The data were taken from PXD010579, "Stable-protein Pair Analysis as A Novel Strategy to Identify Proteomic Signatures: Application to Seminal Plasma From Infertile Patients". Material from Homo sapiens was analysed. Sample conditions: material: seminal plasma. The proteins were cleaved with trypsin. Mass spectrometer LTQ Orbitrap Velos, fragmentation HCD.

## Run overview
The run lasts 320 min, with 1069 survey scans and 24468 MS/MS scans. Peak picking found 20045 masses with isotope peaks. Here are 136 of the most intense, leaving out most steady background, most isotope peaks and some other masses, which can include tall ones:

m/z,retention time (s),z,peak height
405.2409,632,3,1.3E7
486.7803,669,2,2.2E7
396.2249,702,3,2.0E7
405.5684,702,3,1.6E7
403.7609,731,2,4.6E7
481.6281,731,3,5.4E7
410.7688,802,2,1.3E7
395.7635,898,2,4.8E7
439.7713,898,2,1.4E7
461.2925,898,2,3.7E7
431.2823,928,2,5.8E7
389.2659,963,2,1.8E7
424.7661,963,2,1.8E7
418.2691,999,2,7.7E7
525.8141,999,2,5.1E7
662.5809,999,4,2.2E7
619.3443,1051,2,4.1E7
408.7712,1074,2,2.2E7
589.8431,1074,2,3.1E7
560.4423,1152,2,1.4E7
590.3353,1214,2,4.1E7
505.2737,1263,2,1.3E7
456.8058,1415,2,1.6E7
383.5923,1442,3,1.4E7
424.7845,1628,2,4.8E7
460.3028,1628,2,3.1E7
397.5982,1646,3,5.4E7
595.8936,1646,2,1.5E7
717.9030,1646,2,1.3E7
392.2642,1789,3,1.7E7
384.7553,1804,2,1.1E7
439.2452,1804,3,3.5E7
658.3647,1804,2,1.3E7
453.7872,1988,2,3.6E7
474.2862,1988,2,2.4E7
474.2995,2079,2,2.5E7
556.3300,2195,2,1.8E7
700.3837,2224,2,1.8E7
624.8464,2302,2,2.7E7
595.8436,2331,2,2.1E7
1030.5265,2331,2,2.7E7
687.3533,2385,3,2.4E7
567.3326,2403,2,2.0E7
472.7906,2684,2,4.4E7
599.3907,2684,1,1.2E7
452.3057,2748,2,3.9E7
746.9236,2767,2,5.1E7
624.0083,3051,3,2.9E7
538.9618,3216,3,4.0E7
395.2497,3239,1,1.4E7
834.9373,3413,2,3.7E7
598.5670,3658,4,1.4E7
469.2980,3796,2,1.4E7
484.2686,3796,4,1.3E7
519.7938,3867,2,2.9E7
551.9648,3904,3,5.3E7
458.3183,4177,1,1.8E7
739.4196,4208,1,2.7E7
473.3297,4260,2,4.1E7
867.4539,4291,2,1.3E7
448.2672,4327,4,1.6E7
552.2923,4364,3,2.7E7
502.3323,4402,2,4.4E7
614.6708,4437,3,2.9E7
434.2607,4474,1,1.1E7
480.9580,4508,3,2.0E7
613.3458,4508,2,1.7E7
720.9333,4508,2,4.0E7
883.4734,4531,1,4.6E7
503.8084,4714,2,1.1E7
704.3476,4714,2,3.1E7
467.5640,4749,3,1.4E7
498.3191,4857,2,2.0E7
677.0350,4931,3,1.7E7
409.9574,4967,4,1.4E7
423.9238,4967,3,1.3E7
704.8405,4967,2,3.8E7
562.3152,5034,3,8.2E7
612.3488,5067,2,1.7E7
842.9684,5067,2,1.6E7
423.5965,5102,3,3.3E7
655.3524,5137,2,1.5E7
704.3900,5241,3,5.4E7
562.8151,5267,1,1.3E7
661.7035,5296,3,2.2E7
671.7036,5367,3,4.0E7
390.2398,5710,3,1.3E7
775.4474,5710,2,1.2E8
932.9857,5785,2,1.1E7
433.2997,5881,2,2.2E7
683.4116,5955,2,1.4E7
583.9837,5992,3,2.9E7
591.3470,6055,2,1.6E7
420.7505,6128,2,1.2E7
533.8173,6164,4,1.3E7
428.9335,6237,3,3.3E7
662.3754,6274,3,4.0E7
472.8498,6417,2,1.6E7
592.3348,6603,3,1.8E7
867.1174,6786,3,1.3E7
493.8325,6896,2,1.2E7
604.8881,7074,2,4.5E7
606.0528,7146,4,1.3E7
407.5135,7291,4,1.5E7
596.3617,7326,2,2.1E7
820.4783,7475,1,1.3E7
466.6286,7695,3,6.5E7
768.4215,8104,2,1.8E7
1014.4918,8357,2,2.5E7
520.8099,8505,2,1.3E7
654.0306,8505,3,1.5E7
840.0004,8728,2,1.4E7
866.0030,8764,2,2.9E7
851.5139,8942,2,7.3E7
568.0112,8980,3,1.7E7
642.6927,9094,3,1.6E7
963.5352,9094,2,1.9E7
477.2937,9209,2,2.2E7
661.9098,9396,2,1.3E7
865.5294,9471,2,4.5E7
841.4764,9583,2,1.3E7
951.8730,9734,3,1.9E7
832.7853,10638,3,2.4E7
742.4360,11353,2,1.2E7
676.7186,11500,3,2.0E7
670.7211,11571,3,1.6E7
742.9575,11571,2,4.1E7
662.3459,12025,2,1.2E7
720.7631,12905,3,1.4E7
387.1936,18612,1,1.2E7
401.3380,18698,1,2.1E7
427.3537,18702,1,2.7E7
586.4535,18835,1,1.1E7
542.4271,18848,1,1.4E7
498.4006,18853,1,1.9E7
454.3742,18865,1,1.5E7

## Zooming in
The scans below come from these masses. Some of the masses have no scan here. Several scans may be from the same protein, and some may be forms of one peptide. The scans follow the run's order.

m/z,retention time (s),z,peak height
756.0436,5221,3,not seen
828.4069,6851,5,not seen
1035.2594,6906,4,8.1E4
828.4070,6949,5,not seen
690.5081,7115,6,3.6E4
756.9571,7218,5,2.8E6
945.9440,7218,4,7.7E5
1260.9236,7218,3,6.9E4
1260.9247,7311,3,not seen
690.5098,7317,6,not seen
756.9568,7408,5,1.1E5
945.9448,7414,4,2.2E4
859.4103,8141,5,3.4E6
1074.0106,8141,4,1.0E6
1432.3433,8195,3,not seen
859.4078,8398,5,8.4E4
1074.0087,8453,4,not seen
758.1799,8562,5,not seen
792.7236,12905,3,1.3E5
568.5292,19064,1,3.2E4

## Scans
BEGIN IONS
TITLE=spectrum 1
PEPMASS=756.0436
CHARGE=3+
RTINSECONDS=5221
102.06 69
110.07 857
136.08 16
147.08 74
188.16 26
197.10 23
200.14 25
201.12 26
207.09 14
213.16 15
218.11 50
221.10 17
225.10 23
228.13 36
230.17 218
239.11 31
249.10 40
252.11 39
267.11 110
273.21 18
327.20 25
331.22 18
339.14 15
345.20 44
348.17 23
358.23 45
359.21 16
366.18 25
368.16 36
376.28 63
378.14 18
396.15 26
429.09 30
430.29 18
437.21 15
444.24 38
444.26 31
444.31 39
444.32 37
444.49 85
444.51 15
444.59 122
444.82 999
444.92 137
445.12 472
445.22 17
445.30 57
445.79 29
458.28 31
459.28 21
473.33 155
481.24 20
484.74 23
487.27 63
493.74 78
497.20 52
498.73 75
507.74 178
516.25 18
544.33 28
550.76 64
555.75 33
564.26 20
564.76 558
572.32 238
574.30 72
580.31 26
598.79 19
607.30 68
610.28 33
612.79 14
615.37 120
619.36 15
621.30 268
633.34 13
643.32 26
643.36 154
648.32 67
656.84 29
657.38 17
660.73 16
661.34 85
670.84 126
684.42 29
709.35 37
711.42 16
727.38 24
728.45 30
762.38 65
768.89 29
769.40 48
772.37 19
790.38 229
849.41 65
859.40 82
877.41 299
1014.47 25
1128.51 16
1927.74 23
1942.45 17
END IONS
Peak annotations: y1 +Q (147.08); y2 +A (218.11); b1 +(+229.16)-Q (358.23); b2 +E (487.27); b3 +S (574.30); b4 +S (661.34); b5 +E (790.38); b6 +S (877.41); b7 +H (1014.47); b7^2+ (507.74); b8 +N (1128.51); b8^2+ (564.76); b9^2+ +I (621.30); b10^2+ +V (670.84); b11^2+ +I (727.38); b4-18 (643.32); b5-18 (772.37); b6-18 (859.40); b7-18^2+ (498.73); b8-18^2+ (555.75); b9-17^2+ (612.79); b12-18^2+ (768.89); a2 (459.28); a4 (633.34); a5 (762.38); a6 (849.41); int. SH-28 (197.10); int. NI-28 (200.14); int. SH-18 (207.09); int. IV (213.16); int. SH (225.10); int. NI (228.13); int. EH-28 (239.11); int. EH-18 (249.10); int. HN (252.11); int. EH (267.11); int. NIV (327.20); int. SHN (339.14); int. HEV-18 (348.17); int. HEV (366.18); int. TEH (368.16); int. EHE-18 (378.14); int. EHE (396.15); int. HEVA (437.21); int. ITEH (481.24); int. TEHE (497.20); Imm-E (102.06); Imm-H (110.07); whole tag (230.17); b12-18^2+ 13C (769.40)
Matches:
* (+229.16)-QESSESHNIVITEHEVAQ (near certain)

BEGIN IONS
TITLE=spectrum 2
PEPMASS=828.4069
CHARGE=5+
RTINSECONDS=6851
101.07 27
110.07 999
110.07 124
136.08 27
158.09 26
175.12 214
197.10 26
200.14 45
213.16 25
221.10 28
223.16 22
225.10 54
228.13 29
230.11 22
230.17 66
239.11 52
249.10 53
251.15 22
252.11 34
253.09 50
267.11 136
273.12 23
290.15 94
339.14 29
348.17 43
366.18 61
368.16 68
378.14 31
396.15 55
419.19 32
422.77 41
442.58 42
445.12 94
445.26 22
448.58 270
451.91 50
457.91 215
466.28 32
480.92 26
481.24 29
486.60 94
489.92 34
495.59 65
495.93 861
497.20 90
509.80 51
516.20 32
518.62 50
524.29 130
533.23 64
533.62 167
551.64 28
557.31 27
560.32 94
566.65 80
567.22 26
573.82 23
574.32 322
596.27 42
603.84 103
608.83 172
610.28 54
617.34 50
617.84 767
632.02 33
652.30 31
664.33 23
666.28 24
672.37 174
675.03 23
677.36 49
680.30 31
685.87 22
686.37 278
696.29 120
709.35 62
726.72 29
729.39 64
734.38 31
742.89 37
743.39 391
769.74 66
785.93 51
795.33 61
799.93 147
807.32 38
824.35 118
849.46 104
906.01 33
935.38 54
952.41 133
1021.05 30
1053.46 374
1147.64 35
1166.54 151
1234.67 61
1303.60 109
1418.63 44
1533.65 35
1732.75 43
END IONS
Peak annotations: y1 +R (175.12); y2 +D (290.15); y3 +E (419.19); y4 +N (533.23); y5 +Y (696.29); y6 +Q (824.35); y7 +Q (952.41); y8 +T (1053.46); y9 +L (1166.54); y10 +H (1303.60); y10^2+ (652.30); y11 +D (1418.63); y12 +D (1533.65); y14 +AQ (1732.75); b3^2+ +(+229.16)-K(+229.16)QE (422.77); b4^2+ +S (466.28); b5^2+ +S (509.80); b6 +E (1147.64); b6^2+ (574.32); b7 +S (1234.67); b7^2+ (617.84); b8^2+ +H (686.37); b8^3+ (457.91); b9^2+ +N (743.39); b9^3+ (495.93); b10^2+ +I (799.93); b10^3+ (533.62); b11^2+ +V (849.46); b11^3+ (566.65); b12^2+ +I (906.01); b14^2+ +TE (1021.05); b15^3+ +H (726.72); b16^3+ +E (769.74); y1-17 (158.09); y2-17 (273.12); y4-17 (516.20); y6-17 (807.32); y7-17 (935.38); b7-18^2+ (608.83); b8-18^2+ (677.36); b9-18^2+ (734.38); int. SH-28 (197.10); int. NI-28 (200.14); int. IV (213.16); int. HL-28 (223.16); int. SH (225.10); int. NI (228.13); int. TQ (230.11); int. EH-28 (239.11); int. EH-18 (249.10); int. HL (251.15); int. HN (252.11); int. DH (253.09); int. EH (267.11); int. SHN (339.14); int. HEV-18 (348.17); int. HEV (366.18); int. TEH (368.16); int. EHE-18 (378.14); int. EHE (396.15); int. ITEH (481.24); int. TEHE (497.20); Imm-Q (101.07); Imm-H (110.07); Imm-Y (136.08); whole tag (230.17)
Matches:
* (+229.16)-K(+229.16)QESSESHNIVITEHEVAQDDHLTQQYNEDR (near certain)

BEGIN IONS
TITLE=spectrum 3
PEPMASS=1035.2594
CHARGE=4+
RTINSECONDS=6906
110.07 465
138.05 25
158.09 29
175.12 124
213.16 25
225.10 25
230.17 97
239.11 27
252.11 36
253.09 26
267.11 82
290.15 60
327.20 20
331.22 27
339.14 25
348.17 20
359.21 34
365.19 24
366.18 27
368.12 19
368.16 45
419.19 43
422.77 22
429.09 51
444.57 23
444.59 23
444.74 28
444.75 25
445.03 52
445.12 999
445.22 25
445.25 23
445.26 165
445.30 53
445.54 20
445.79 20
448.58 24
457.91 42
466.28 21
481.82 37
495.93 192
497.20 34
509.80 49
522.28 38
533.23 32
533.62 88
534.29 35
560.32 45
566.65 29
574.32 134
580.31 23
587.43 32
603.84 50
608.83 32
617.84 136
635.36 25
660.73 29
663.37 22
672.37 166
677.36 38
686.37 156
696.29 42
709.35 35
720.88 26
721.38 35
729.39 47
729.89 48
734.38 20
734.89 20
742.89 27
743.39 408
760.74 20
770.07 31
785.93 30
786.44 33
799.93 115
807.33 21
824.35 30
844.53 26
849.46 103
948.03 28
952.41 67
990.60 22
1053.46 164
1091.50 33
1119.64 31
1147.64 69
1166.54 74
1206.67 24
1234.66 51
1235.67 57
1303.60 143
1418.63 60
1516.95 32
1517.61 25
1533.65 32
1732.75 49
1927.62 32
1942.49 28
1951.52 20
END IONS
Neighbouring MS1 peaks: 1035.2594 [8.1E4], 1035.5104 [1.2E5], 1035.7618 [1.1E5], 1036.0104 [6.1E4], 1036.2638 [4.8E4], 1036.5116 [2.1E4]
Same neutral mass as scan 2, in a different charge state. Shared peaks include that scan's y6, y7, y8, y9, y10, y11, y12 and y14.
Peak annotations: y1 +R (175.12); y2 +D (290.15); y3 +E (419.19); y4 +N (533.23); y5 +Y (696.29); y6 +Q (824.35); y7 +Q (952.41); y8 +T (1053.46); y9 +L (1166.54); y10 +H (1303.60); y11 +D (1418.63); y12 +D (1533.65); y14 +AQ (1732.75); b1 +(+229.16)-K(+229.16) (587.43); b3 +QE (844.53); b3^2+ (422.77); b4^2+ +S (466.28); b5^2+ +S (509.80); b6 +E (1147.64); b6^2+ (574.32); b7 +S (1234.66); b7^2+ (617.84); b8^2+ +H (686.37); b8^3+ (457.91); b9^2+ +N (743.39); b9^3+ (495.93); b10^2+ +I (799.93); b10^3+ (533.62); b11^2+ +V (849.46); b11^3+ (566.65); y1-17 (158.09); y6-17 (807.33); b7-18^2+ (608.83); b8-18^2+ (677.36); b9-18^2+ (734.38); a6 (1119.64); a7 (1206.67); int. IV (213.16); int. SH (225.10); int. EH-28 (239.11); int. HN (252.11); int. DH (253.09); int. EH (267.11); int. NIV (327.20); int. SHN (339.14); int. HEV-18 (348.17); int. HNI (365.19); int. HEV (366.18); int. DDH (368.12); int. TEH (368.16); int. TEHE (497.20); Imm-H (110.07); whole tag (230.17); b9-18^2+ 13C (734.89); b7 13C (1235.67)
Matches:
* (+229.16)-K(+229.16)QESSESHNIVITEHEVAQDDHLTQQYNEDR (near certain)

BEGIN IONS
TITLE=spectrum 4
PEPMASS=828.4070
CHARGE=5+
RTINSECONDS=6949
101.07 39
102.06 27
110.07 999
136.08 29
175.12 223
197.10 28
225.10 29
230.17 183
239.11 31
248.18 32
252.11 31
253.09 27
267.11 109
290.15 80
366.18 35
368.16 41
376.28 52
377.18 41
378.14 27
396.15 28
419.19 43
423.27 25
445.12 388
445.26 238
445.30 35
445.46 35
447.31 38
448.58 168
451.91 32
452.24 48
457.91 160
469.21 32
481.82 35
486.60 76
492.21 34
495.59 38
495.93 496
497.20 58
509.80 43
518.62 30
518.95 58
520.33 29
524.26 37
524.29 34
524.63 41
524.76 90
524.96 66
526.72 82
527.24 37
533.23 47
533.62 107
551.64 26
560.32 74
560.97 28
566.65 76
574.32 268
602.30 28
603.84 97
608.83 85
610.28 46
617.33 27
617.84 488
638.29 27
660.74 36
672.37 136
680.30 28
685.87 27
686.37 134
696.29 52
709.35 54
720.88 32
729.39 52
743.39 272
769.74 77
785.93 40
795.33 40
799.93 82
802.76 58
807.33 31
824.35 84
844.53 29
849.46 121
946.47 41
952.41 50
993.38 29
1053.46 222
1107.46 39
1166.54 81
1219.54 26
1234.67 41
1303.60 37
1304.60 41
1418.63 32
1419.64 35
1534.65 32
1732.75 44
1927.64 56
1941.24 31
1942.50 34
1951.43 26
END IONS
Same precursor as scan 2, but 2 min later. Recurring here: that scan's y5, y6, y7, y8, y9, y10, y11 and y14.
Peak annotations: y1 +R (175.12); y2 +D (290.15); y3 +E (419.19); y4 +N (533.23); y5 +Y (696.29); y6 +Q (824.35); y7 +Q (952.41); y8 +T (1053.46); y8^2+ (527.24); y9 +L (1166.54); y10 +H (1303.60); y11 +D (1418.63); y14 +AQD (1732.75); b3 +(+229.16)-K(+229.16)QE (844.53); b5^2+ +SS (509.80); b6^2+ +E (574.32); b7 +S (1234.67); b7^2+ (617.84); b8^2+ +H (686.37); b8^3+ (457.91); b9^2+ +N (743.39); b9^3+ (495.93); b10^2+ +I (799.93); b10^3+ (533.62); b11^2+ +V (849.46); b11^3+ (566.65); b16^3+ (769.74); b17^3+ +V (802.76); y6-17 (807.33); b7-18^2+ (608.83); int. SH-28 (197.10); int. SH (225.10); int. EH-28 (239.11); int. HN (252.11); int. DH (253.09); int. EH (267.11); int. HEV (366.18); int. TEH (368.16); int. EHE-18 (378.14); int. EHE (396.15); int. TEHE (497.20); Imm-Q (101.07); Imm-E (102.06); Imm-H (110.07); Imm-Y (136.08); whole tag (230.17); y10 13C (1304.60); y11 13C (1419.64)
Matches:
* (+229.16)-K(+229.16)QESSESHNIVITEHEVAQDDHLTQQYNEDR (near certain)

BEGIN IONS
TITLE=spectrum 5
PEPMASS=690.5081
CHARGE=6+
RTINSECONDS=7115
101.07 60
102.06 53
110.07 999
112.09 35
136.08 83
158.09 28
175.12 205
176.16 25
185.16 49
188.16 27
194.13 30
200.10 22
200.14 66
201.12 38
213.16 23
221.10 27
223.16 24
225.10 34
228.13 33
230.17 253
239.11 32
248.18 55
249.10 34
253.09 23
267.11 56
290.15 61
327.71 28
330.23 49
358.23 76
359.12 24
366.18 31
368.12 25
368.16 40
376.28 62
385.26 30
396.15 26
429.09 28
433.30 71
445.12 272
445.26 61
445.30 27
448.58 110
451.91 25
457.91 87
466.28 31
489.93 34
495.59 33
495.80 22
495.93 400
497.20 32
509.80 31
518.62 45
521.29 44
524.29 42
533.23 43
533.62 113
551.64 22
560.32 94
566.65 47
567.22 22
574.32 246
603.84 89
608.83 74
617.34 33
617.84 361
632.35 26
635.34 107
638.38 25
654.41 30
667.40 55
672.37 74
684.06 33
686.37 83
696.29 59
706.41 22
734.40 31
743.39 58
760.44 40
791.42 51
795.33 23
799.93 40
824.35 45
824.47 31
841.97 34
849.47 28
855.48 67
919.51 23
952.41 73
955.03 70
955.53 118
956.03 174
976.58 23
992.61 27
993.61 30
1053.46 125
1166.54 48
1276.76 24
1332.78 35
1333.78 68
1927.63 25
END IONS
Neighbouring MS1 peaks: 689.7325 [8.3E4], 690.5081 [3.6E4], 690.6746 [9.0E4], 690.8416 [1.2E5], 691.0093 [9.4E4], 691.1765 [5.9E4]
Same neutral mass as scan 3, at another charge, but 3 min later. The peaks in common include that scan's y1, y2, y4, y5, y6, y7, y8 and y9.
Peak annotations: y1 +R (175.12); y2 +D (290.15); y4 +NE (533.23); y5 +Y (696.29); y6 +Q (824.35); y7 +Q (952.41); y8 +T (1053.46); y9 +L (1166.54); b4^2+ (466.28); b5^2+ +S (509.80); b6^2+ +E (574.32); b7^2+ +S (617.84); b8^2+ +H (686.37); b8^3+ (457.91); b9^2+ +N (743.39); b9^3+ (495.93); b10^2+ +I (799.93); b10^3+ (533.62); b11^2+ +V (849.47); b11^3+ (566.65); y1-17 (158.09); b7-18^2+ (608.83); b10-17^2+ (791.42); int. IV-28 (185.16); int. AQ (200.10); int. NI-28 (200.14); int. IV (213.16); int. SH (225.10); int. NI (228.13); int. EH-28 (239.11); int. EH-18 (249.10); int. DH (253.09); int. EH (267.11); int. QDD (359.12); int. HEV (366.18); int. DDH (368.12); int. TEH (368.16); int. EHE (396.15); int. TEHE (497.20); Imm-Q (101.07); Imm-E (102.06); Imm-H (110.07); Imm-R-17 (112.09); Imm-Y (136.08); whole tag (230.17)
Matches:
* (+229.16)-K(+229.16)QESSESHNIVITEHEVAQDDHLTQQYNEDR (very likely)

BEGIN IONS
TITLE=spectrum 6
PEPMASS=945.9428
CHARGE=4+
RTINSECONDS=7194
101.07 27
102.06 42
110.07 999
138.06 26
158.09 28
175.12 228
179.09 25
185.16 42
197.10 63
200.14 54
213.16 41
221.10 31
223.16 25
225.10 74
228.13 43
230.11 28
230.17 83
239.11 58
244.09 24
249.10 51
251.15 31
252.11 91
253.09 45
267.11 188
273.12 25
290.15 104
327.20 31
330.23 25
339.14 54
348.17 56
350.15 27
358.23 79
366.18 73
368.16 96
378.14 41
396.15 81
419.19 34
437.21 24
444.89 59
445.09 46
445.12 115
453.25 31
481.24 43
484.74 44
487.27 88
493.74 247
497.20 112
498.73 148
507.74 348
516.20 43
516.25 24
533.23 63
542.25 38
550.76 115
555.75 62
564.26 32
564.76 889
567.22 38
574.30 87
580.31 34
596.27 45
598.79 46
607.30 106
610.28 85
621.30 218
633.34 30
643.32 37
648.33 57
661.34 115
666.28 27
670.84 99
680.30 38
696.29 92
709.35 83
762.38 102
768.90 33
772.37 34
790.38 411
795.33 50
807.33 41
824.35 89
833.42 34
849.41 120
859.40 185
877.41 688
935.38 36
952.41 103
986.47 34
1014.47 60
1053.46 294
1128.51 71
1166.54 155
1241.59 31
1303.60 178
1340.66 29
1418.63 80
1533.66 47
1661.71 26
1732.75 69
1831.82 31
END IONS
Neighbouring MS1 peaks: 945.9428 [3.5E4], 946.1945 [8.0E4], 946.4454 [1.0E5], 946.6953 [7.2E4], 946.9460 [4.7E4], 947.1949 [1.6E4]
Compared with scan 2, this peptide measures about 357.26 Da lighter. The peaks in common include scan 2's y6, y7, y8, y9, y10, y11, y12 and y14. Shifted by that mass, divided by the ion's charge: scan 2's b6 to 790.38 (b5 here), b7 to 877.41 (b6 here), b8^2+ to 507.74 (b7^2+ here), b9^2+ to 564.76 (b8^2+ here), b10^2+ to 621.30 (b9^2+ here).
Peak annotations: y1 +R (175.12); y2 +D (290.15); y3 +E (419.19); y4 +N (533.23); y5 +Y (696.29); y6 +Q (824.35); y7 +Q (952.41); y8 +T (1053.46); y9 +L (1166.54); y10 +H (1303.60); y11 +D (1418.63); y12 +D (1533.66); y13 +Q (1661.71); y14 +A (1732.75); y15 +V (1831.82); b1 +(+229.16)-Q (358.23); b2 +E (487.27); b3 +S (574.30); b4 +S (661.34); b5 +E (790.38); b6 +S (877.41); b7 +H (1014.47); b7^2+ (507.74); b8 +N (1128.51); b8^2+ (564.76); b9 +I (1241.59); b9^2+ (621.30); b10 +V (1340.66); b10^2+ (670.84); b24^3+ (986.47); y1-17 (158.09); y2-17 (273.12); y4-17 (516.20); y6-17 (807.33); y7-17 (935.38); b4-18 (643.32); b5-18 (772.37); b6-18 (859.40); b7-18^2+ (498.73); b8-18^2+ (555.75); b12-18^2+ (768.90); b13-18^2+ (833.42); a1 (330.23); a4 (633.34); a5 (762.38); a6 (849.41); int. IV-28 (185.16); int. SH-28 (197.10); int. NI-28 (200.14); int. IV (213.16); int. HL-28 (223.16); int. SH (225.10); int. NI (228.13); int. TQ (230.11); int. EH-28 (239.11); int. QD (244.09); int. EH-18 (249.10); int. HL (251.15); int. HN (252.11); int. DH (253.09); int. EH (267.11); int. NIV (327.20); int. SHN (339.14); int. HEV-18 (348.17); int. TEH-18 (350.15); int. HEV (366.18); int. TEH (368.16); int. EHE-18 (378.14); int. EHE (396.15); int. HEVA (437.21); int. ITEH (481.24); int. TEHE (497.20); Imm-Q (101.07); Imm-E (102.06); Imm-H (110.07); whole tag (230.17)
Matches:
* (+229.16)-QESSESHNIVITEHEVAQDDHLTQQYNEDR (near certain)

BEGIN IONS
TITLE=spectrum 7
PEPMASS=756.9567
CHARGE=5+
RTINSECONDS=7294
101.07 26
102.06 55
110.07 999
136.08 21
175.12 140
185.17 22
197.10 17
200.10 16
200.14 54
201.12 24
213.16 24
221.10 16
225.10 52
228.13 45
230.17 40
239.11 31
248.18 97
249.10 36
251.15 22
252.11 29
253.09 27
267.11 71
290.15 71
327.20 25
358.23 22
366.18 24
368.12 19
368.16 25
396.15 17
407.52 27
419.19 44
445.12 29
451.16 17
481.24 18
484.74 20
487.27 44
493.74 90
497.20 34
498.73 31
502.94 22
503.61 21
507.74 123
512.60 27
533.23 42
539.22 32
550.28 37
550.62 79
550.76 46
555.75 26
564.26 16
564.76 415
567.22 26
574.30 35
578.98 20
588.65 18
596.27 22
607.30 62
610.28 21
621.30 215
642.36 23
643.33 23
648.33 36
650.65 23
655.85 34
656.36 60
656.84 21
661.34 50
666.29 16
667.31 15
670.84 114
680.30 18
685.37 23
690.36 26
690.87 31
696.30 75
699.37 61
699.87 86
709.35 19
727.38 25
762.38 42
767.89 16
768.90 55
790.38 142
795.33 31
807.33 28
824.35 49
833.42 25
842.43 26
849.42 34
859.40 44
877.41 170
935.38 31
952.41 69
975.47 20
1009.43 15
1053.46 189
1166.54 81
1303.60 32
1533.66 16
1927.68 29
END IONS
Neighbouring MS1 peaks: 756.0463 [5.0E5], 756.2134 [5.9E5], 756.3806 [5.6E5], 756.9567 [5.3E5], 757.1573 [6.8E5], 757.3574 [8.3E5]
Same neutral mass as scan 6, in a different charge state, but 2 min later. Shared peaks include that scan's y4, y5, y6, y7, y8, y9, y10 and y12.
Peak annotations: y1 +R (175.12); y2 +D (290.15); y3 +E (419.19); y4 +N (533.23); y5 +Y (696.30); y6 +Q (824.35); y7 +Q (952.41); y8 +T (1053.46); y9 +L (1166.54); y10 +H (1303.60); y12 +DD (1533.66); b1 +(+229.16)-Q (358.23); b2 +E (487.27); b3 +S (574.30); b4 +S (661.34); b5 +E (790.38); b6 +S (877.41); b7^2+ +H (507.74); b8^2+ +N (564.76); b9^2+ +I (621.30); b10^2+ +V (670.84); b11^2+ +I (727.38); b13^2+ +TE (842.43); b15^2+ +HE (975.47); b15^3+ (650.65); y6-17 (807.33); y7-17 (935.38); b4-18 (643.33); b6-18 (859.40); b7-18^2+ (498.73); b8-18^2+ (555.75); b12-18^2+ (768.90); b13-18^2+ (833.42); a5 (762.38); a6 (849.42); int. IV-28 (185.17); int. SH-28 (197.10); int. AQ (200.10); int. NI-28 (200.14); int. IV (213.16); int. SH (225.10); int. NI (228.13); int. EH-28 (239.11); int. EH-18 (249.10); int. HL (251.15); int. HN (252.11); int. DH (253.09); int. EH (267.11); int. NIV (327.20); int. HEV (366.18); int. DDH (368.12); int. TEH (368.16); int. EHE (396.15); int. ITEH (481.24); int. TEHE (497.20); Imm-Q (101.07); Imm-E (102.06); Imm-H (110.07); Imm-Y (136.08); whole tag (230.17)
Matches:
* (+229.16)-QESSESHNIVITEHEVAQDDHLTQQYNEDR (near certain)

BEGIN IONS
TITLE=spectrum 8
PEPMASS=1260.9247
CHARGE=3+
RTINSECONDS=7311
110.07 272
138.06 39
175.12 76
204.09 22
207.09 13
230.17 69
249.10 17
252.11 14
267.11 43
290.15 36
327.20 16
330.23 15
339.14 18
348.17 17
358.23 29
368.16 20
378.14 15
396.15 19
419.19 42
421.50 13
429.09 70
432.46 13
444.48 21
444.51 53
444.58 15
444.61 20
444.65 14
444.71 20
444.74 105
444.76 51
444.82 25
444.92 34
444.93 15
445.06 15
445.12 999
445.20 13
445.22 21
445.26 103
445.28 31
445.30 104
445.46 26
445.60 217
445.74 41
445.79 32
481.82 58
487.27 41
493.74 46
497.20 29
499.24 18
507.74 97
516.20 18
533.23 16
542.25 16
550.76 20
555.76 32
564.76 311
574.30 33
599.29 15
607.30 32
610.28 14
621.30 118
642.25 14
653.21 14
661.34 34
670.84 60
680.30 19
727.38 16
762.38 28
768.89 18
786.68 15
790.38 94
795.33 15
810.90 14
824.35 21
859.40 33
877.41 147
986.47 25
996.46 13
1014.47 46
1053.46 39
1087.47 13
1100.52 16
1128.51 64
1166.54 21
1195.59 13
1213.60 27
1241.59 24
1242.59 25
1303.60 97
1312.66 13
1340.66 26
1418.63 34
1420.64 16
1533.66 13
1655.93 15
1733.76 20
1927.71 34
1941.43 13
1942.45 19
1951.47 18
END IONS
Same neutral mass as scan 7, at another charge and at about the same time. Recurring here: that scan's y2, y3, y4, y6, y8, y9, y10 and y12.
Peak annotations: y1 +R (175.12); y2 +D (290.15); y3 +E (419.19); y4 +N (533.23); y6 +QY (824.35); y8 +TQ (1053.46); y9 +L (1166.54); y10 +H (1303.60); y11 +D (1418.63); y12 +D (1533.66); b1 +(+229.16)-Q (358.23); b2 +E (487.27); b3 +S (574.30); b4 +S (661.34); b5 +E (790.38); b6 +S (877.41); b7 +H (1014.47); b7^2+ (507.74); b8 +N (1128.51); b8^2+ (564.76); b9 +I (1241.59); b9^2+ (621.30); b10 +V (1340.66); b10^2+ (670.84); b11^2+ +I (727.38); y4-17 (516.20); b6-18 (859.40); b7-18 (996.46); b8-18^2+ (555.76); b12-18^2+ (768.89); a1 (330.23); a5 (762.38); a7 (986.47); a8 (1100.52); a9 (1213.60); int. NIV (327.20); int. SHN (339.14); int. TEH (368.16); int. EHE-18 (378.14); int. EHE (396.15); int. TEHE (497.20); Imm-H (110.07); whole tag (230.17); b9 13C (1242.59)
Matches:
* (+229.16)-QESSESHNIVITEHEVAQDDHLTQQYNEDR (near certain)

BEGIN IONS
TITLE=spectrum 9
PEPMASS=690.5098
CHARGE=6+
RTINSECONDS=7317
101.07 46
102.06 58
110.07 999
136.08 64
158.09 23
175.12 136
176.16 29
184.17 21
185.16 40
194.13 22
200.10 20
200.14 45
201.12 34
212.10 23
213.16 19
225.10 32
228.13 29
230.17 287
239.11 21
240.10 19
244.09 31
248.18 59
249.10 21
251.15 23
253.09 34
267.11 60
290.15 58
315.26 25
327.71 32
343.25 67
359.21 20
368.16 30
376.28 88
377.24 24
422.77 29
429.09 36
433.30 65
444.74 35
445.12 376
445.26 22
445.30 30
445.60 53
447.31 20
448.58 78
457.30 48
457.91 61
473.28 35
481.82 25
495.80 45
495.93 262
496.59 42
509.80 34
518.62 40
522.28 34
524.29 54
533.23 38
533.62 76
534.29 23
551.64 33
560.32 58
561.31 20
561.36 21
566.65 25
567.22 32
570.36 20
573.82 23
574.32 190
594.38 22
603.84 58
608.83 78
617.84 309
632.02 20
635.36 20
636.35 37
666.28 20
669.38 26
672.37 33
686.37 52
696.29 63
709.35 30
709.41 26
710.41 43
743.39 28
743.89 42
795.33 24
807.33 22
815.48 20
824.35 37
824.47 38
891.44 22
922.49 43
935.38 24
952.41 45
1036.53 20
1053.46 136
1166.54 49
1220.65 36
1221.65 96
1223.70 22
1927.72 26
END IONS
Same neutral mass as scan 3, at another charge, but 7 min later. Shared peaks include that scan's y1, y2, y4, y5, y6, y7, y8 and y9.
Peak annotations: y1 +R (175.12); y2 +D (290.15); y4 +NE (533.23); y5 +Y (696.29); y6 +Q (824.35); y7 +Q (952.41); y8 +T (1053.46); y9 +L (1166.54); b3^2+ +(+229.16)-K(+229.16)QE (422.77); b5^2+ +SS (509.80); b6^2+ +E (574.32); b7^2+ +S (617.84); b8^2+ +H (686.37); b8^3+ (457.91); b9^2+ +N (743.39); b9^3+ (495.93); b10^3+ +I (533.62); b11^3+ +V (566.65); y1-17 (158.09); y6-17 (807.33); y7-17 (935.38); b7-18^2+ (608.83); int. IV-28 (185.16); int. AQ (200.10); int. NI-28 (200.14); int. IV (213.16); int. SH (225.10); int. NI (228.13); int. EH-28 (239.11); int. QD (244.09); int. EH-18 (249.10); int. HL (251.15); int. DH (253.09); int. EH (267.11); int. TEH (368.16); Imm-Q (101.07); Imm-E (102.06); Imm-H (110.07); Imm-Y (136.08); whole tag (230.17); b9^2+ 13C (743.89)
Matches:
* (+229.16)-K(+229.16)QESSESHNIVITEHEVAQDDHLTQQYNEDR (near certain)

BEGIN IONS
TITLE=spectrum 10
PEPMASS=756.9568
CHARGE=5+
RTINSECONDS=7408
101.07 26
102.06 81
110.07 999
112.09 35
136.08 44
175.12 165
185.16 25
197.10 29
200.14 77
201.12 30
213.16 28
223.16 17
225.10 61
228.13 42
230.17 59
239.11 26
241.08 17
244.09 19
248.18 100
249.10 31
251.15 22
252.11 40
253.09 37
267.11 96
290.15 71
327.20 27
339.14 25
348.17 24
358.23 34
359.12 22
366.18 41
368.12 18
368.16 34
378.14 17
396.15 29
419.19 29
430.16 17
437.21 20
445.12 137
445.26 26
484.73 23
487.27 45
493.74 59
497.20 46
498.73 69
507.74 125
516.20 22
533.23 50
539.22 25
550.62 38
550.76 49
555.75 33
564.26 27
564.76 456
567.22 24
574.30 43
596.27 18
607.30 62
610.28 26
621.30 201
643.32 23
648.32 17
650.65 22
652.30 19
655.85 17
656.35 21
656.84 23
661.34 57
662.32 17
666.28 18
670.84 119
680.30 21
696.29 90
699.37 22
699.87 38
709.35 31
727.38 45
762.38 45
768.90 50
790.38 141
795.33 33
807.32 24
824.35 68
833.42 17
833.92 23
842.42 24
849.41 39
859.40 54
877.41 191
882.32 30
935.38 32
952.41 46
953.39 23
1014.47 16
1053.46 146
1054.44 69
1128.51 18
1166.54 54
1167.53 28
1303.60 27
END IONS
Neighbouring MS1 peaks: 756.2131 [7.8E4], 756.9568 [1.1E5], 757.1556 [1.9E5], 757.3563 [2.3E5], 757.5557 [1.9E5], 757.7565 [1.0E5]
The same precursor as scan 7, but 2 min later. Shared peaks include scan 7's y3, y4, y5, y6, y7, y8, y9 and y10.
Peak annotations: y1 +R (175.12); y2 +D (290.15); y3 +E (419.19); y4 +N (533.23); y5 +Y (696.29); y6 +Q (824.35); y7 +Q (952.41); y8 +T (1053.46); y9 +L (1166.54); y10 +H (1303.60); y10^2+ (652.30); b1 +(+229.16)-Q (358.23); b2 +E (487.27); b3 +S (574.30); b4 +S (661.34); b5 +E (790.38); b6 +S (877.41); b7 +H (1014.47); b7^2+ (507.74); b8 +N (1128.51); b8^2+ (564.76); b9^2+ +I (621.30); b10^2+ +V (670.84); b11^2+ +I (727.38); b13^2+ +TE (842.42); b15^3+ +HE (650.65); y4-17 (516.20); y6-17 (807.32); y7-17 (935.38); b4-18 (643.32); b6-18 (859.40); b7-18^2+ (498.73); b8-18^2+ (555.75); b10-17^2+ (662.32); b12-18^2+ (768.90); b13-18^2+ (833.42); a5 (762.38); a6 (849.41); int. IV-28 (185.16); int. SH-28 (197.10); int. NI-28 (200.14); int. IV (213.16); int. HL-28 (223.16); int. SH (225.10); int. NI (228.13); int. EH-28 (239.11); int. QD (244.09); int. EH-18 (249.10); int. HL (251.15); int. HN (252.11); int. DH (253.09); int. EH (267.11); int. NIV (327.20); int. SHN (339.14); int. HEV-18 (348.17); int. QDD (359.12); int. HEV (366.18); int. DDH (368.12); int. TEH (368.16); int. EHE-18 (378.14); int. EHE (396.15); int. AQDD (430.16); int. HEVA (437.21); int. TEHE (497.20); Imm-Q (101.07); Imm-E (102.06); Imm-H (110.07); Imm-R-17 (112.09); Imm-Y (136.08); whole tag (230.17); b13-18^2+ 13C (833.92)
Matches:
* (+229.16)-QESSESHNIVITEHEVAQDDHLTQQYNEDR (near certain)

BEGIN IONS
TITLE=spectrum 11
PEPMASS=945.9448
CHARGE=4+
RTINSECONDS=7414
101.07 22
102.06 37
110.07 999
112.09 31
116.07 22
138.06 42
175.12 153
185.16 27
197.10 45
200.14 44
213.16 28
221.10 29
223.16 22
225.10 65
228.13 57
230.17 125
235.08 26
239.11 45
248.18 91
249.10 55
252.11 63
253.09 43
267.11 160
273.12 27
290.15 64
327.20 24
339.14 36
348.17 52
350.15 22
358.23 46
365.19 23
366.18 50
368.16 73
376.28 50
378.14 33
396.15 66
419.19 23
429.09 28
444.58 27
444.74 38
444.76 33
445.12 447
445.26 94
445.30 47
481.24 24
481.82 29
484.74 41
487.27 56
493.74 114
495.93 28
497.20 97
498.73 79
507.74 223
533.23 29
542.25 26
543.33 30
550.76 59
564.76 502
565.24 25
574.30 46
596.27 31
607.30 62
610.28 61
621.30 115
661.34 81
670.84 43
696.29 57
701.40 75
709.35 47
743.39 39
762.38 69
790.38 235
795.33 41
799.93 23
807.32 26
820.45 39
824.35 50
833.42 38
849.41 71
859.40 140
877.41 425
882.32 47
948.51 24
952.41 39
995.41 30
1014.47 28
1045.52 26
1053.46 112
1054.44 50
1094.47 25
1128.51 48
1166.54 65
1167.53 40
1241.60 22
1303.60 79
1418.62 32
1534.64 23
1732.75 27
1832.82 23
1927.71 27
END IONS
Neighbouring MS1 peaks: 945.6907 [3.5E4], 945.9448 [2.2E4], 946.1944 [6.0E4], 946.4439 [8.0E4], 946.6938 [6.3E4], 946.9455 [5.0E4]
Same neutral mass as scan 8, at another charge, but 2 min later. Recurring here: scan 8's y2, y3, y4, y6, y8, y9, y10 and y11.
Peak annotations: y1 +R (175.12); y2 +D (290.15); y3 +E (419.19); y4 +N (533.23); y5 +Y (696.29); y6 +Q (824.35); y7 +Q (952.41); y8 +T (1053.46); y9 +L (1166.54); y10 +H (1303.60); y11 +D (1418.62); y14 +AQD (1732.75); b1 +(+229.16)-Q (358.23); b2 +E (487.27); b3 +S (574.30); b4 +S (661.34); b5 +E (790.38); b6 +S (877.41); b7 +H (1014.47); b7^2+ (507.74); b8 +N (1128.51); b8^2+ (564.76); b9 +I (1241.60); b9^2+ (621.30); b10^2+ +V (670.84); y2-17 (273.12); y6-17 (807.32); b6-18 (859.40); b7-18^2+ (498.73); b13-18^2+ (833.42); a5 (762.38); a6 (849.41); int. IV-28 (185.16); int. SH-28 (197.10); int. NI-28 (200.14); int. IV (213.16); int. SH (225.10); int. NI (228.13); int. EH-28 (239.11); int. EH-18 (249.10); int. HN (252.11); int. DH (253.09); int. EH (267.11); int. NIV (327.20); int. SHN (339.14); int. HEV-18 (348.17); int. TEH-18 (350.15); int. HNI (365.19); int. HEV (366.18); int. TEH (368.16); int. EHE-18 (378.14); int. EHE (396.15); int. ITEH (481.24); int. TEHE (497.20); Imm-Q (101.07); Imm-E (102.06); Imm-H (110.07); Imm-R-17 (112.09); whole tag (230.17)
Matches:
* (+229.16)-QESSESHNIVITEHEVAQDDHLTQQYNEDR (near certain)

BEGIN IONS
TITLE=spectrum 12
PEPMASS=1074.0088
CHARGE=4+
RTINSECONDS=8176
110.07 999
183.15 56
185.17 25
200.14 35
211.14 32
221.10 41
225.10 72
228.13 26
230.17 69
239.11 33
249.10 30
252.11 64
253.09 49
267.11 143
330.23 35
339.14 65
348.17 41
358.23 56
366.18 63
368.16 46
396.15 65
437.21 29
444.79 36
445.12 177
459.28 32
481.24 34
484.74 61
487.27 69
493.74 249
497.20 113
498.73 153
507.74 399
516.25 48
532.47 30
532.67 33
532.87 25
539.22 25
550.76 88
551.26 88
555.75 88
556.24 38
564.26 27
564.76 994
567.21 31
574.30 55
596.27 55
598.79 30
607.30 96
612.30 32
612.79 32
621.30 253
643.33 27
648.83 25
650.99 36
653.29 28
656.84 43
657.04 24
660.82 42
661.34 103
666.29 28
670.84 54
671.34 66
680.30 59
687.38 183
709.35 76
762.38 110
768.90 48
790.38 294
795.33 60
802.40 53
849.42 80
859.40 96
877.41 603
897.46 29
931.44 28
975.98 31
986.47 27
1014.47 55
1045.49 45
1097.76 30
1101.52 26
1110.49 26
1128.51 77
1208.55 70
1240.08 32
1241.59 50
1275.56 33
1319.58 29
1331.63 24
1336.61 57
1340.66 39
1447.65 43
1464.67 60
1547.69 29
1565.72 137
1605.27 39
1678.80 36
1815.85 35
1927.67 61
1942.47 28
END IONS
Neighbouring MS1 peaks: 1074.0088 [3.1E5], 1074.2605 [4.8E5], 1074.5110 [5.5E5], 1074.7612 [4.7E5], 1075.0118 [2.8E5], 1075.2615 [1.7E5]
Against scan 8, this peptide measures about 512.25 Da heavier. Shared peaks include scan 8's b7, b7^2+, b8, b8^2+, b9, b9^2+, b10 and b10^2+. Moved by the same mass: that scan's y1 to 687.38 (y6 here), y2 to 802.40 (y7 here), y3 to 931.44 (y8 here), y4 to 1045.49 (y9 here), y6 to 1336.61 (y11 here).
Peak annotations: y6 (687.38); y7 +D (802.40); y8 +E (931.44); y9 +N (1045.49); y10 +Y (1208.55); y11 +Q (1336.61); y12 +Q (1464.67); y13 +T (1565.72); y14 +L (1678.80); y15 +H (1815.85); b1 +(+229.16)-Q (358.23); b2 +E (487.27); b3 +S (574.30); b4 +S (661.34); b5 +E (790.38); b6 +S (877.41); b7 +H (1014.47); b7^2+ (507.74); b8 +N (1128.51); b8^2+ (564.76); b9 +I (1241.59); b9^2+ (621.30); b10 +V (1340.66); b10^2+ (670.84); b24^3+ (986.47); y10-17^2+ (596.27); y11-17 (1319.58); y12-17 (1447.65); b4-18 (643.33); b6-18 (859.40); b7-18^2+ (498.73); b8-18^2+ (555.75); b8-17^2+ (556.24); b9-18^2+ (612.30); b9-17^2+ (612.79); b12-18^2+ (768.90); a1 (330.23); a2 (459.28); a5 (762.38); a6 (849.42); int. PI-28 (183.15); int. NI-28 (200.14); int. PI (211.14); int. SH (225.10); int. NI (228.13); int. EH-28 (239.11); int. EH-18 (249.10); int. HN (252.11); int. DH (253.09); int. EH (267.11); int. SHN (339.14); int. HEV-18 (348.17); int. HEV (366.18); int. TEH (368.16); int. EHE (396.15); int. HEVA (437.21); int. ITEH (481.24); int. TEHE (497.20); Imm-H (110.07); whole tag (230.17); b10^2+ 13C (671.34)
Matches:
* (+229.16)-QESSESHNIVITEHEVAQDDHLTQQYNEDRNPIST (near certain)

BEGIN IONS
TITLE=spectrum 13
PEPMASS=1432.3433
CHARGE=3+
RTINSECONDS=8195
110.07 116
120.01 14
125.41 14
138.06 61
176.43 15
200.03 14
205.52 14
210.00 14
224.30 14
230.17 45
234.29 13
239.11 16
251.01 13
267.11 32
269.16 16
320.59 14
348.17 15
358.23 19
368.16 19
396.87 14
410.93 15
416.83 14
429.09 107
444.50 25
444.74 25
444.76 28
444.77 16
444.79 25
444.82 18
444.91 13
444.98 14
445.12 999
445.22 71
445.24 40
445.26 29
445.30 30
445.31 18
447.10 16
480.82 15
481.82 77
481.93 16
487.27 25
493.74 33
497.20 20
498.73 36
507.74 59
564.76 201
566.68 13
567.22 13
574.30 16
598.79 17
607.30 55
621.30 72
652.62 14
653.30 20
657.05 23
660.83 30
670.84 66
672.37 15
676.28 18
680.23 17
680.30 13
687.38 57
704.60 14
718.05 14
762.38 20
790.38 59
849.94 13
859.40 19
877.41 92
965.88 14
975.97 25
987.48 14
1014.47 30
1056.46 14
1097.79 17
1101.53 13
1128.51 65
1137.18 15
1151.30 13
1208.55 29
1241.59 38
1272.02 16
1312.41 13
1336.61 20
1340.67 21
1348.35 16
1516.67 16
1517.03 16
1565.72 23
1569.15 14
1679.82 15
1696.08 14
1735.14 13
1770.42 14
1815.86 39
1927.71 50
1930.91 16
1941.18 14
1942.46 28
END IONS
Peak annotations: y6 (687.38); y10 (1208.55); y11 +Q (1336.61); y13 +TQ (1565.72); y15 +HL (1815.86); y16 +D (1930.91); b1 +(+229.16)-Q (358.23); b2 +E (487.27); b3 +S (574.30); b5 +SE (790.38); b6 +S (877.41); b7 +H (1014.47); b7^2+ (507.74); b8 +N (1128.51); b8^2+ (564.76); b9 +I (1241.59); b9^2+ (621.30); b10 +V (1340.67); b10^2+ (670.84); b6-18 (859.40); b7-18^2+ (498.73); a5 (762.38); int. TEH (368.16); int. TEHE (497.20); Imm-H (110.07); whole tag (230.17)
Matches:
* (+229.16)-QESSESHNIVITEHEVAQDDHLTQQYNEDRNPIST as its M+2 isotope (very likely)

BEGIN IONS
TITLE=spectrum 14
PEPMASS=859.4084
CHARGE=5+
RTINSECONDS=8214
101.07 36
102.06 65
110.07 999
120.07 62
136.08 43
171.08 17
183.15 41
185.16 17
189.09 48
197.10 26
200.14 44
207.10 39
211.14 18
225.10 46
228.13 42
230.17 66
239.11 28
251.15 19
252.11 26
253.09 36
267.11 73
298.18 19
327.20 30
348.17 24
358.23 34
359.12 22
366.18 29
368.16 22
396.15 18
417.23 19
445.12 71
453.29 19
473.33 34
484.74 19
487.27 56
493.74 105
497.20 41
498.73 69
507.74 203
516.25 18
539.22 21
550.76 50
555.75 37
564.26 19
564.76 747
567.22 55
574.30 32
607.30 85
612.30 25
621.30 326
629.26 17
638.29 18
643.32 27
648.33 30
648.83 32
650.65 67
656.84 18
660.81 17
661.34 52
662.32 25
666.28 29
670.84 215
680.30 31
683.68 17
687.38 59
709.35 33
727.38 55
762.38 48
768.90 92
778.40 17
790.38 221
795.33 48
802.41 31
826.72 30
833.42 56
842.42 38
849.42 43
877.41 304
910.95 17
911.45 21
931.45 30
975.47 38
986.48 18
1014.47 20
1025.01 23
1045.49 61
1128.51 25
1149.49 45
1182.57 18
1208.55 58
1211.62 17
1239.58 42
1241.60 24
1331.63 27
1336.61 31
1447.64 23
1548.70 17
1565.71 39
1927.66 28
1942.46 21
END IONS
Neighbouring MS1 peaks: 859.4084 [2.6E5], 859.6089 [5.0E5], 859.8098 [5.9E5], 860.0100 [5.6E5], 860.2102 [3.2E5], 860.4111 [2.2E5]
Same neutral mass as scan 12, at another charge. The peaks in common include scan 12's b24^3+, y6, y7, y8, y9, y10, y11 and y13.
Peak annotations: y1 +T (120.07); y2 +S (207.10); y4 +PI (417.23); y6 +RN (687.38); y7 +D (802.41); y8 +E (931.45); y9 +N (1045.49); y10 +Y (1208.55); y11 +Q (1336.61); y13 +TQ (1565.71); b1 +(+229.16)-Q (358.23); b2 +E (487.27); b3 +S (574.30); b4 +S (661.34); b5 +E (790.38); b6 +S (877.41); b7 +H (1014.47); b7^2+ (507.74); b8 +N (1128.51); b8^2+ (564.76); b9 +I (1241.60); b9^2+ (621.30); b10^2+ +V (670.84); b11^2+ +I (727.38); b13^2+ +TE (842.42); b14^2+ +H (910.95); b15^2+ +E (975.47); b15^3+ (650.65); b16^2+ +V (1025.01); b16^3+ (683.68); b20^2+ (1239.58); b20^3+ (826.72); b24^3+ (986.48); y1-18 (102.06); y2-18 (189.09); y12-17 (1447.64); y13-17 (1548.70); b4-18 (643.32); b7-18^2+ (498.73); b8-18^2+ (555.75); b9-18^2+ (612.30); b10-17^2+ (662.32); b12-18^2+ (768.90); b13-18^2+ (833.42); a5 (762.38); a6 (849.42); int. PI-28 (183.15); int. SH-28 (197.10); int. NI-28 (200.14); int. PI (211.14); int. SH (225.10); int. NI (228.13); int. EH-28 (239.11); int. HL (251.15); int. HN (252.11); int. DH (253.09); int. EH (267.11); int. PIS (298.18); int. NIV (327.20); int. HEV-18 (348.17); int. QDD (359.12); int. HEV (366.18); int. TEH (368.16); int. EHE (396.15); int. TEHE (497.20); Imm-Q (101.07); Imm-H (110.07); Imm-Y (136.08); whole tag (230.17); b14^2+ 13C (911.45)
Matches:
* (+229.16)-QESSESHNIVITEHEVAQDDHLTQQYNEDRNPIST (near certain)

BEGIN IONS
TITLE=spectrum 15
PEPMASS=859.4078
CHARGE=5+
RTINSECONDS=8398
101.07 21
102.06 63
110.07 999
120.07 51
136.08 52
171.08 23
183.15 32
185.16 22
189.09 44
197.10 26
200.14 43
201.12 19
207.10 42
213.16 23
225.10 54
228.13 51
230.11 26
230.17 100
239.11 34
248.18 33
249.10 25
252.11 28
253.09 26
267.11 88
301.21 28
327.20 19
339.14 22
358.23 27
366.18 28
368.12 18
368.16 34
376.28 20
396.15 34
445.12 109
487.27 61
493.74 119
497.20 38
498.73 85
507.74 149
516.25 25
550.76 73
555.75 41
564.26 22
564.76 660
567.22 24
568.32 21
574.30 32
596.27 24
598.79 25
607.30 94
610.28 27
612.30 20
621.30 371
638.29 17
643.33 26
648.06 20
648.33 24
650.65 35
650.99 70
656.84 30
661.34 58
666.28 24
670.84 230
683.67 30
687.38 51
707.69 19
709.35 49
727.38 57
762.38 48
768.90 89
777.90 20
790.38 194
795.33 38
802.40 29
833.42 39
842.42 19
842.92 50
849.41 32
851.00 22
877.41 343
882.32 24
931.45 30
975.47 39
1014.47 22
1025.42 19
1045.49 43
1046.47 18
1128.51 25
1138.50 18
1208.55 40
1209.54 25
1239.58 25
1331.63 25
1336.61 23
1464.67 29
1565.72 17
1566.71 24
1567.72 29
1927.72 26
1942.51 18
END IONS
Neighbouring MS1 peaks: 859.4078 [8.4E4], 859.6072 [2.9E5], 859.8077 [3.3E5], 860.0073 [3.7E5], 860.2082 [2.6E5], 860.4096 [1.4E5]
The same precursor as scan 14, but 3 min later. Recurring here: that scan's y2, y6, y7, y8, y9, y10, y11 and y13.
Peak annotations: y1 +T (120.07); y2 +S (207.10); y6 (687.38); y7 +D (802.40); y8 +E (931.45); y9 +N (1045.49); y10 +Y (1208.55); y11 +Q (1336.61); y12 +Q (1464.67); y13 +T (1565.72); b1 +(+229.16)-Q (358.23); b2 +E (487.27); b3 +S (574.30); b4 +S (661.34); b5 +E (790.38); b6 +S (877.41); b7 +H (1014.47); b7^2+ (507.74); b8 +N (1128.51); b8^2+ (564.76); b9^2+ +I (621.30); b10^2+ +V (670.84); b11^2+ +I (727.38); b12^2+ +T (777.90); b13^2+ +E (842.42); b15^2+ +HE (975.47); b15^3+ (650.65); b16^3+ +V (683.67); b20^2+ (1239.58); y1-18 (102.06); y2-18 (189.09); y10-17^2+ (596.27); b4-18 (643.33); b7-18^2+ (498.73); b8-18^2+ (555.75); b9-18^2+ (612.30); b12-18^2+ (768.90); b13-18^2+ (833.42); a5 (762.38); a6 (849.41); int. IV-28 (185.16); int. SH-28 (197.10); int. NI-28 (200.14); int. IS (201.12); int. IV (213.16); int. SH (225.10); int. NI (228.13); int. TQ (230.11); int. EH-28 (239.11); int. EH-18 (249.10); int. HN (252.11); int. DH (253.09); int. EH (267.11); int. NIV (327.20); int. SHN (339.14); int. HEV (366.18); int. DDH (368.12); int. TEH (368.16); int. EHE (396.15); int. TEHE (497.20); Imm-Q (101.07); Imm-H (110.07); Imm-Y (136.08); whole tag (230.17); b15^3+ 13C (650.99)
Matches:
* (+229.16)-QESSESHNIVITEHEVAQDDHLTQQYNEDRNPIST (near certain)

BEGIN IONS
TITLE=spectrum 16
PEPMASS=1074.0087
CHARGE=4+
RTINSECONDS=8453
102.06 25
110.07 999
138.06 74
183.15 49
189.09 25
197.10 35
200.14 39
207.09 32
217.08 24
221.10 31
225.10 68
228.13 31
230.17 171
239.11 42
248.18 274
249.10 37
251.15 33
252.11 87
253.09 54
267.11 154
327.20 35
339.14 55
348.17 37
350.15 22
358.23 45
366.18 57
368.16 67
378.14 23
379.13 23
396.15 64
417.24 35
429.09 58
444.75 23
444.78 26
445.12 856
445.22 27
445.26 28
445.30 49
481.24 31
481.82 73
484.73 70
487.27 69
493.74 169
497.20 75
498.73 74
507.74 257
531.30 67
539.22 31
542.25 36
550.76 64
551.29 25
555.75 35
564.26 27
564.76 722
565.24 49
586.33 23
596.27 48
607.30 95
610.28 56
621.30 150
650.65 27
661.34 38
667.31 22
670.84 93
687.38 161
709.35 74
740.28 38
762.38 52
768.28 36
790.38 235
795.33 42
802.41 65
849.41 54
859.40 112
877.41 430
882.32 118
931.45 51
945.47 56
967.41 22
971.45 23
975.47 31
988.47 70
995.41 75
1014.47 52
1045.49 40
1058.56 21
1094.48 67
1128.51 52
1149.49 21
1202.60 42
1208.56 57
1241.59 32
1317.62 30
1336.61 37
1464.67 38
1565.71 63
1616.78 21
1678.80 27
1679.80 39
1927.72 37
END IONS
Same neutral mass as scan 14, in a different charge state, but 4 min later. Shared peaks include scan 14's y4, y6, y7, y8, y9, y10, y11 and y13.
Peak annotations: y4 (417.24); y6 +RN (687.38); y7 +D (802.41); y8 +E (931.45); y9 +N (1045.49); y10 +Y (1208.56); y11 +Q (1336.61); y12 +Q (1464.67); y13 +T (1565.71); y14 +L (1678.80); b1 +(+229.16)-Q (358.23); b2 +E (487.27); b4 +SS (661.34); b5 +E (790.38); b6 +S (877.41); b7 +H (1014.47); b7^2+ (507.74); b8 +N (1128.51); b8^2+ (564.76); b9 +I (1241.59); b9^2+ (621.30); b10^2+ +V (670.84); b15^2+ (975.47); b15^3+ (650.65); y1-18 (102.06); y2-18 (189.09); y10-17^2+ (596.27); b6-18 (859.40); b7-18^2+ (498.73); b8-18^2+ (555.75); a5 (762.38); a6 (849.41); int. SH-28 (197.10); int. NI-28 (200.14); int. SH-18 (207.09); int. ES (217.08); int. SH (225.10); int. NI (228.13); int. EH-28 (239.11); int. EH-18 (249.10); int. HL (251.15); int. HN (252.11); int. DH (253.09); int. EH (267.11); int. NIV (327.20); int. SHN (339.14); int. HEV-18 (348.17); int. TEH-18 (350.15); int. HEV (366.18); int. TEH (368.16); int. EHE-18 (378.14); int. EHE (396.15); int. ITEH (481.24); int. TEHE (497.20); Imm-H (110.07); whole tag (230.17); y14 13C (1679.80)
Matches:
* (+229.16)-QESSESHNIVITEHEVAQDDHLTQQYNEDRNPIST (near certain)

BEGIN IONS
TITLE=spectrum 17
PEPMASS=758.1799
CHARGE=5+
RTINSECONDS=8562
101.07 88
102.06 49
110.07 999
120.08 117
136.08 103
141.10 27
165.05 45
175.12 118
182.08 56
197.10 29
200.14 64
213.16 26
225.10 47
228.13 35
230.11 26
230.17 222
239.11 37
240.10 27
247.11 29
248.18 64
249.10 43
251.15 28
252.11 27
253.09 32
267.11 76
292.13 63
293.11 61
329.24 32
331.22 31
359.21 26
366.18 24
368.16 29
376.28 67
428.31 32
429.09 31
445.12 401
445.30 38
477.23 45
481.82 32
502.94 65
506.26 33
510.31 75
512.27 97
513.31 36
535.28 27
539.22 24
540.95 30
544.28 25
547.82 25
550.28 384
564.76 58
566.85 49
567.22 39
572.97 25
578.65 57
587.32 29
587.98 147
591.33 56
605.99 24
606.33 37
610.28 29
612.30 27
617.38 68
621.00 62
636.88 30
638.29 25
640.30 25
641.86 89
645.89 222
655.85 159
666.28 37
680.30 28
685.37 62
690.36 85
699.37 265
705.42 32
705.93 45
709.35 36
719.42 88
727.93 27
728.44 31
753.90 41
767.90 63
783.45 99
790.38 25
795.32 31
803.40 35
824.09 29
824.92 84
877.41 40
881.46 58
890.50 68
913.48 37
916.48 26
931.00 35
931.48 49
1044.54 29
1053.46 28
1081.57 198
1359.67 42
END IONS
Peak annotations: y1 +Y (182.08); b5^2+ (547.82); b6^2+ +S (591.33); b7^2+ +E (655.85); b8^2+ +S (699.37); b9^2+ +H (767.90); b9^3+ (512.27); b10^2+ +N (824.92); b10^3+ (550.28); b11^2+ +I (881.46); b11^3+ (587.98); b12^2+ +V (931.00); b12^3+ (621.00); b17^3+ (824.09); y2-18 (292.13); y2-17 (293.11); b8-18^2+ (690.36); int. HEV (366.18); int. TEH (368.16); Imm-Q (101.07); Imm-E (102.06); Imm-H (110.07); Imm-Y (136.08); whole tag (230.17)
Matches:
* (+229.16)-YK(+229.16)QESSESHNIVITEHEVAQDDHLTQQY (very likely)

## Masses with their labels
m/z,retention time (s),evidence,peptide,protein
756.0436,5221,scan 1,(+229.16)-QESSESHNIVITEHEVAQ,SEMG2
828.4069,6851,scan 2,(+229.16)-K(+229.16)QESSESHNIVITEHEVAQDDHLTQQYNEDR,SEMG2
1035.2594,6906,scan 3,(+229.16)-K(+229.16)QESSESHNIVITEHEVAQDDHLTQQYNEDR,SEMG2
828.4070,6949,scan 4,(+229.16)-K(+229.16)QESSESHNIVITEHEVAQDDHLTQQYNEDR,SEMG2
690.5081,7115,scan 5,(+229.16)-K(+229.16)QESSESHNIVITEHEVAQDDHLTQQYNEDR,SEMG2
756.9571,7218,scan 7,(+229.16)-QESSESHNIVITEHEVAQDDHLTQQYNEDR,SEMG2
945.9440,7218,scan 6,(+229.16)-QESSESHNIVITEHEVAQDDHLTQQYNEDR,SEMG2
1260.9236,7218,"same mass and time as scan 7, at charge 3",(+229.16)-QESSESHNIVITEHEVAQDDHLTQQYNEDR,SEMG2
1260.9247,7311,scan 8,(+229.16)-QESSESHNIVITEHEVAQDDHLTQQYNEDR,SEMG2
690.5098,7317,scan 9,(+229.16)-K(+229.16)QESSESHNIVITEHEVAQDDHLTQQYNEDR,SEMG2
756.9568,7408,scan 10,(+229.16)-QESSESHNIVITEHEVAQDDHLTQQYNEDR,SEMG2
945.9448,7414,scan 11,(+229.16)-QESSESHNIVITEHEVAQDDHLTQQYNEDR,SEMG2
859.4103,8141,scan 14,(+229.16)-QESSESHNIVITEHEVAQDDHLTQQYNEDRNPIST,SEMG2
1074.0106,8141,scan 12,(+229.16)-QESSESHNIVITEHEVAQDDHLTQQYNEDRNPIST,SEMG2
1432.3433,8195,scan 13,(+229.16)-QESSESHNIVITEHEVAQDDHLTQQYNEDRNPIST as its M+2 isotope,SEMG2
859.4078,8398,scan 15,(+229.16)-QESSESHNIVITEHEVAQDDHLTQQYNEDRNPIST,SEMG2
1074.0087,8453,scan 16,(+229.16)-QESSESHNIVITEHEVAQDDHLTQQYNEDRNPIST,SEMG2
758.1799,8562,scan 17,(+229.16)-YK(+229.16)QESSESHNIVITEHEVAQDDHLTQQY,SEMG2
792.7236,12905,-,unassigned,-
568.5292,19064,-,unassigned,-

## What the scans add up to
- Scans 1, 2, 3, 4, 5, 6, 7, 8, 9, 10, 11, 12, 13, 14, 15, 16 and 17: 5 peptides of Semenogelin-2 (SEMG2, Q02383). These scans cover residues 546-582 of its 582 residues.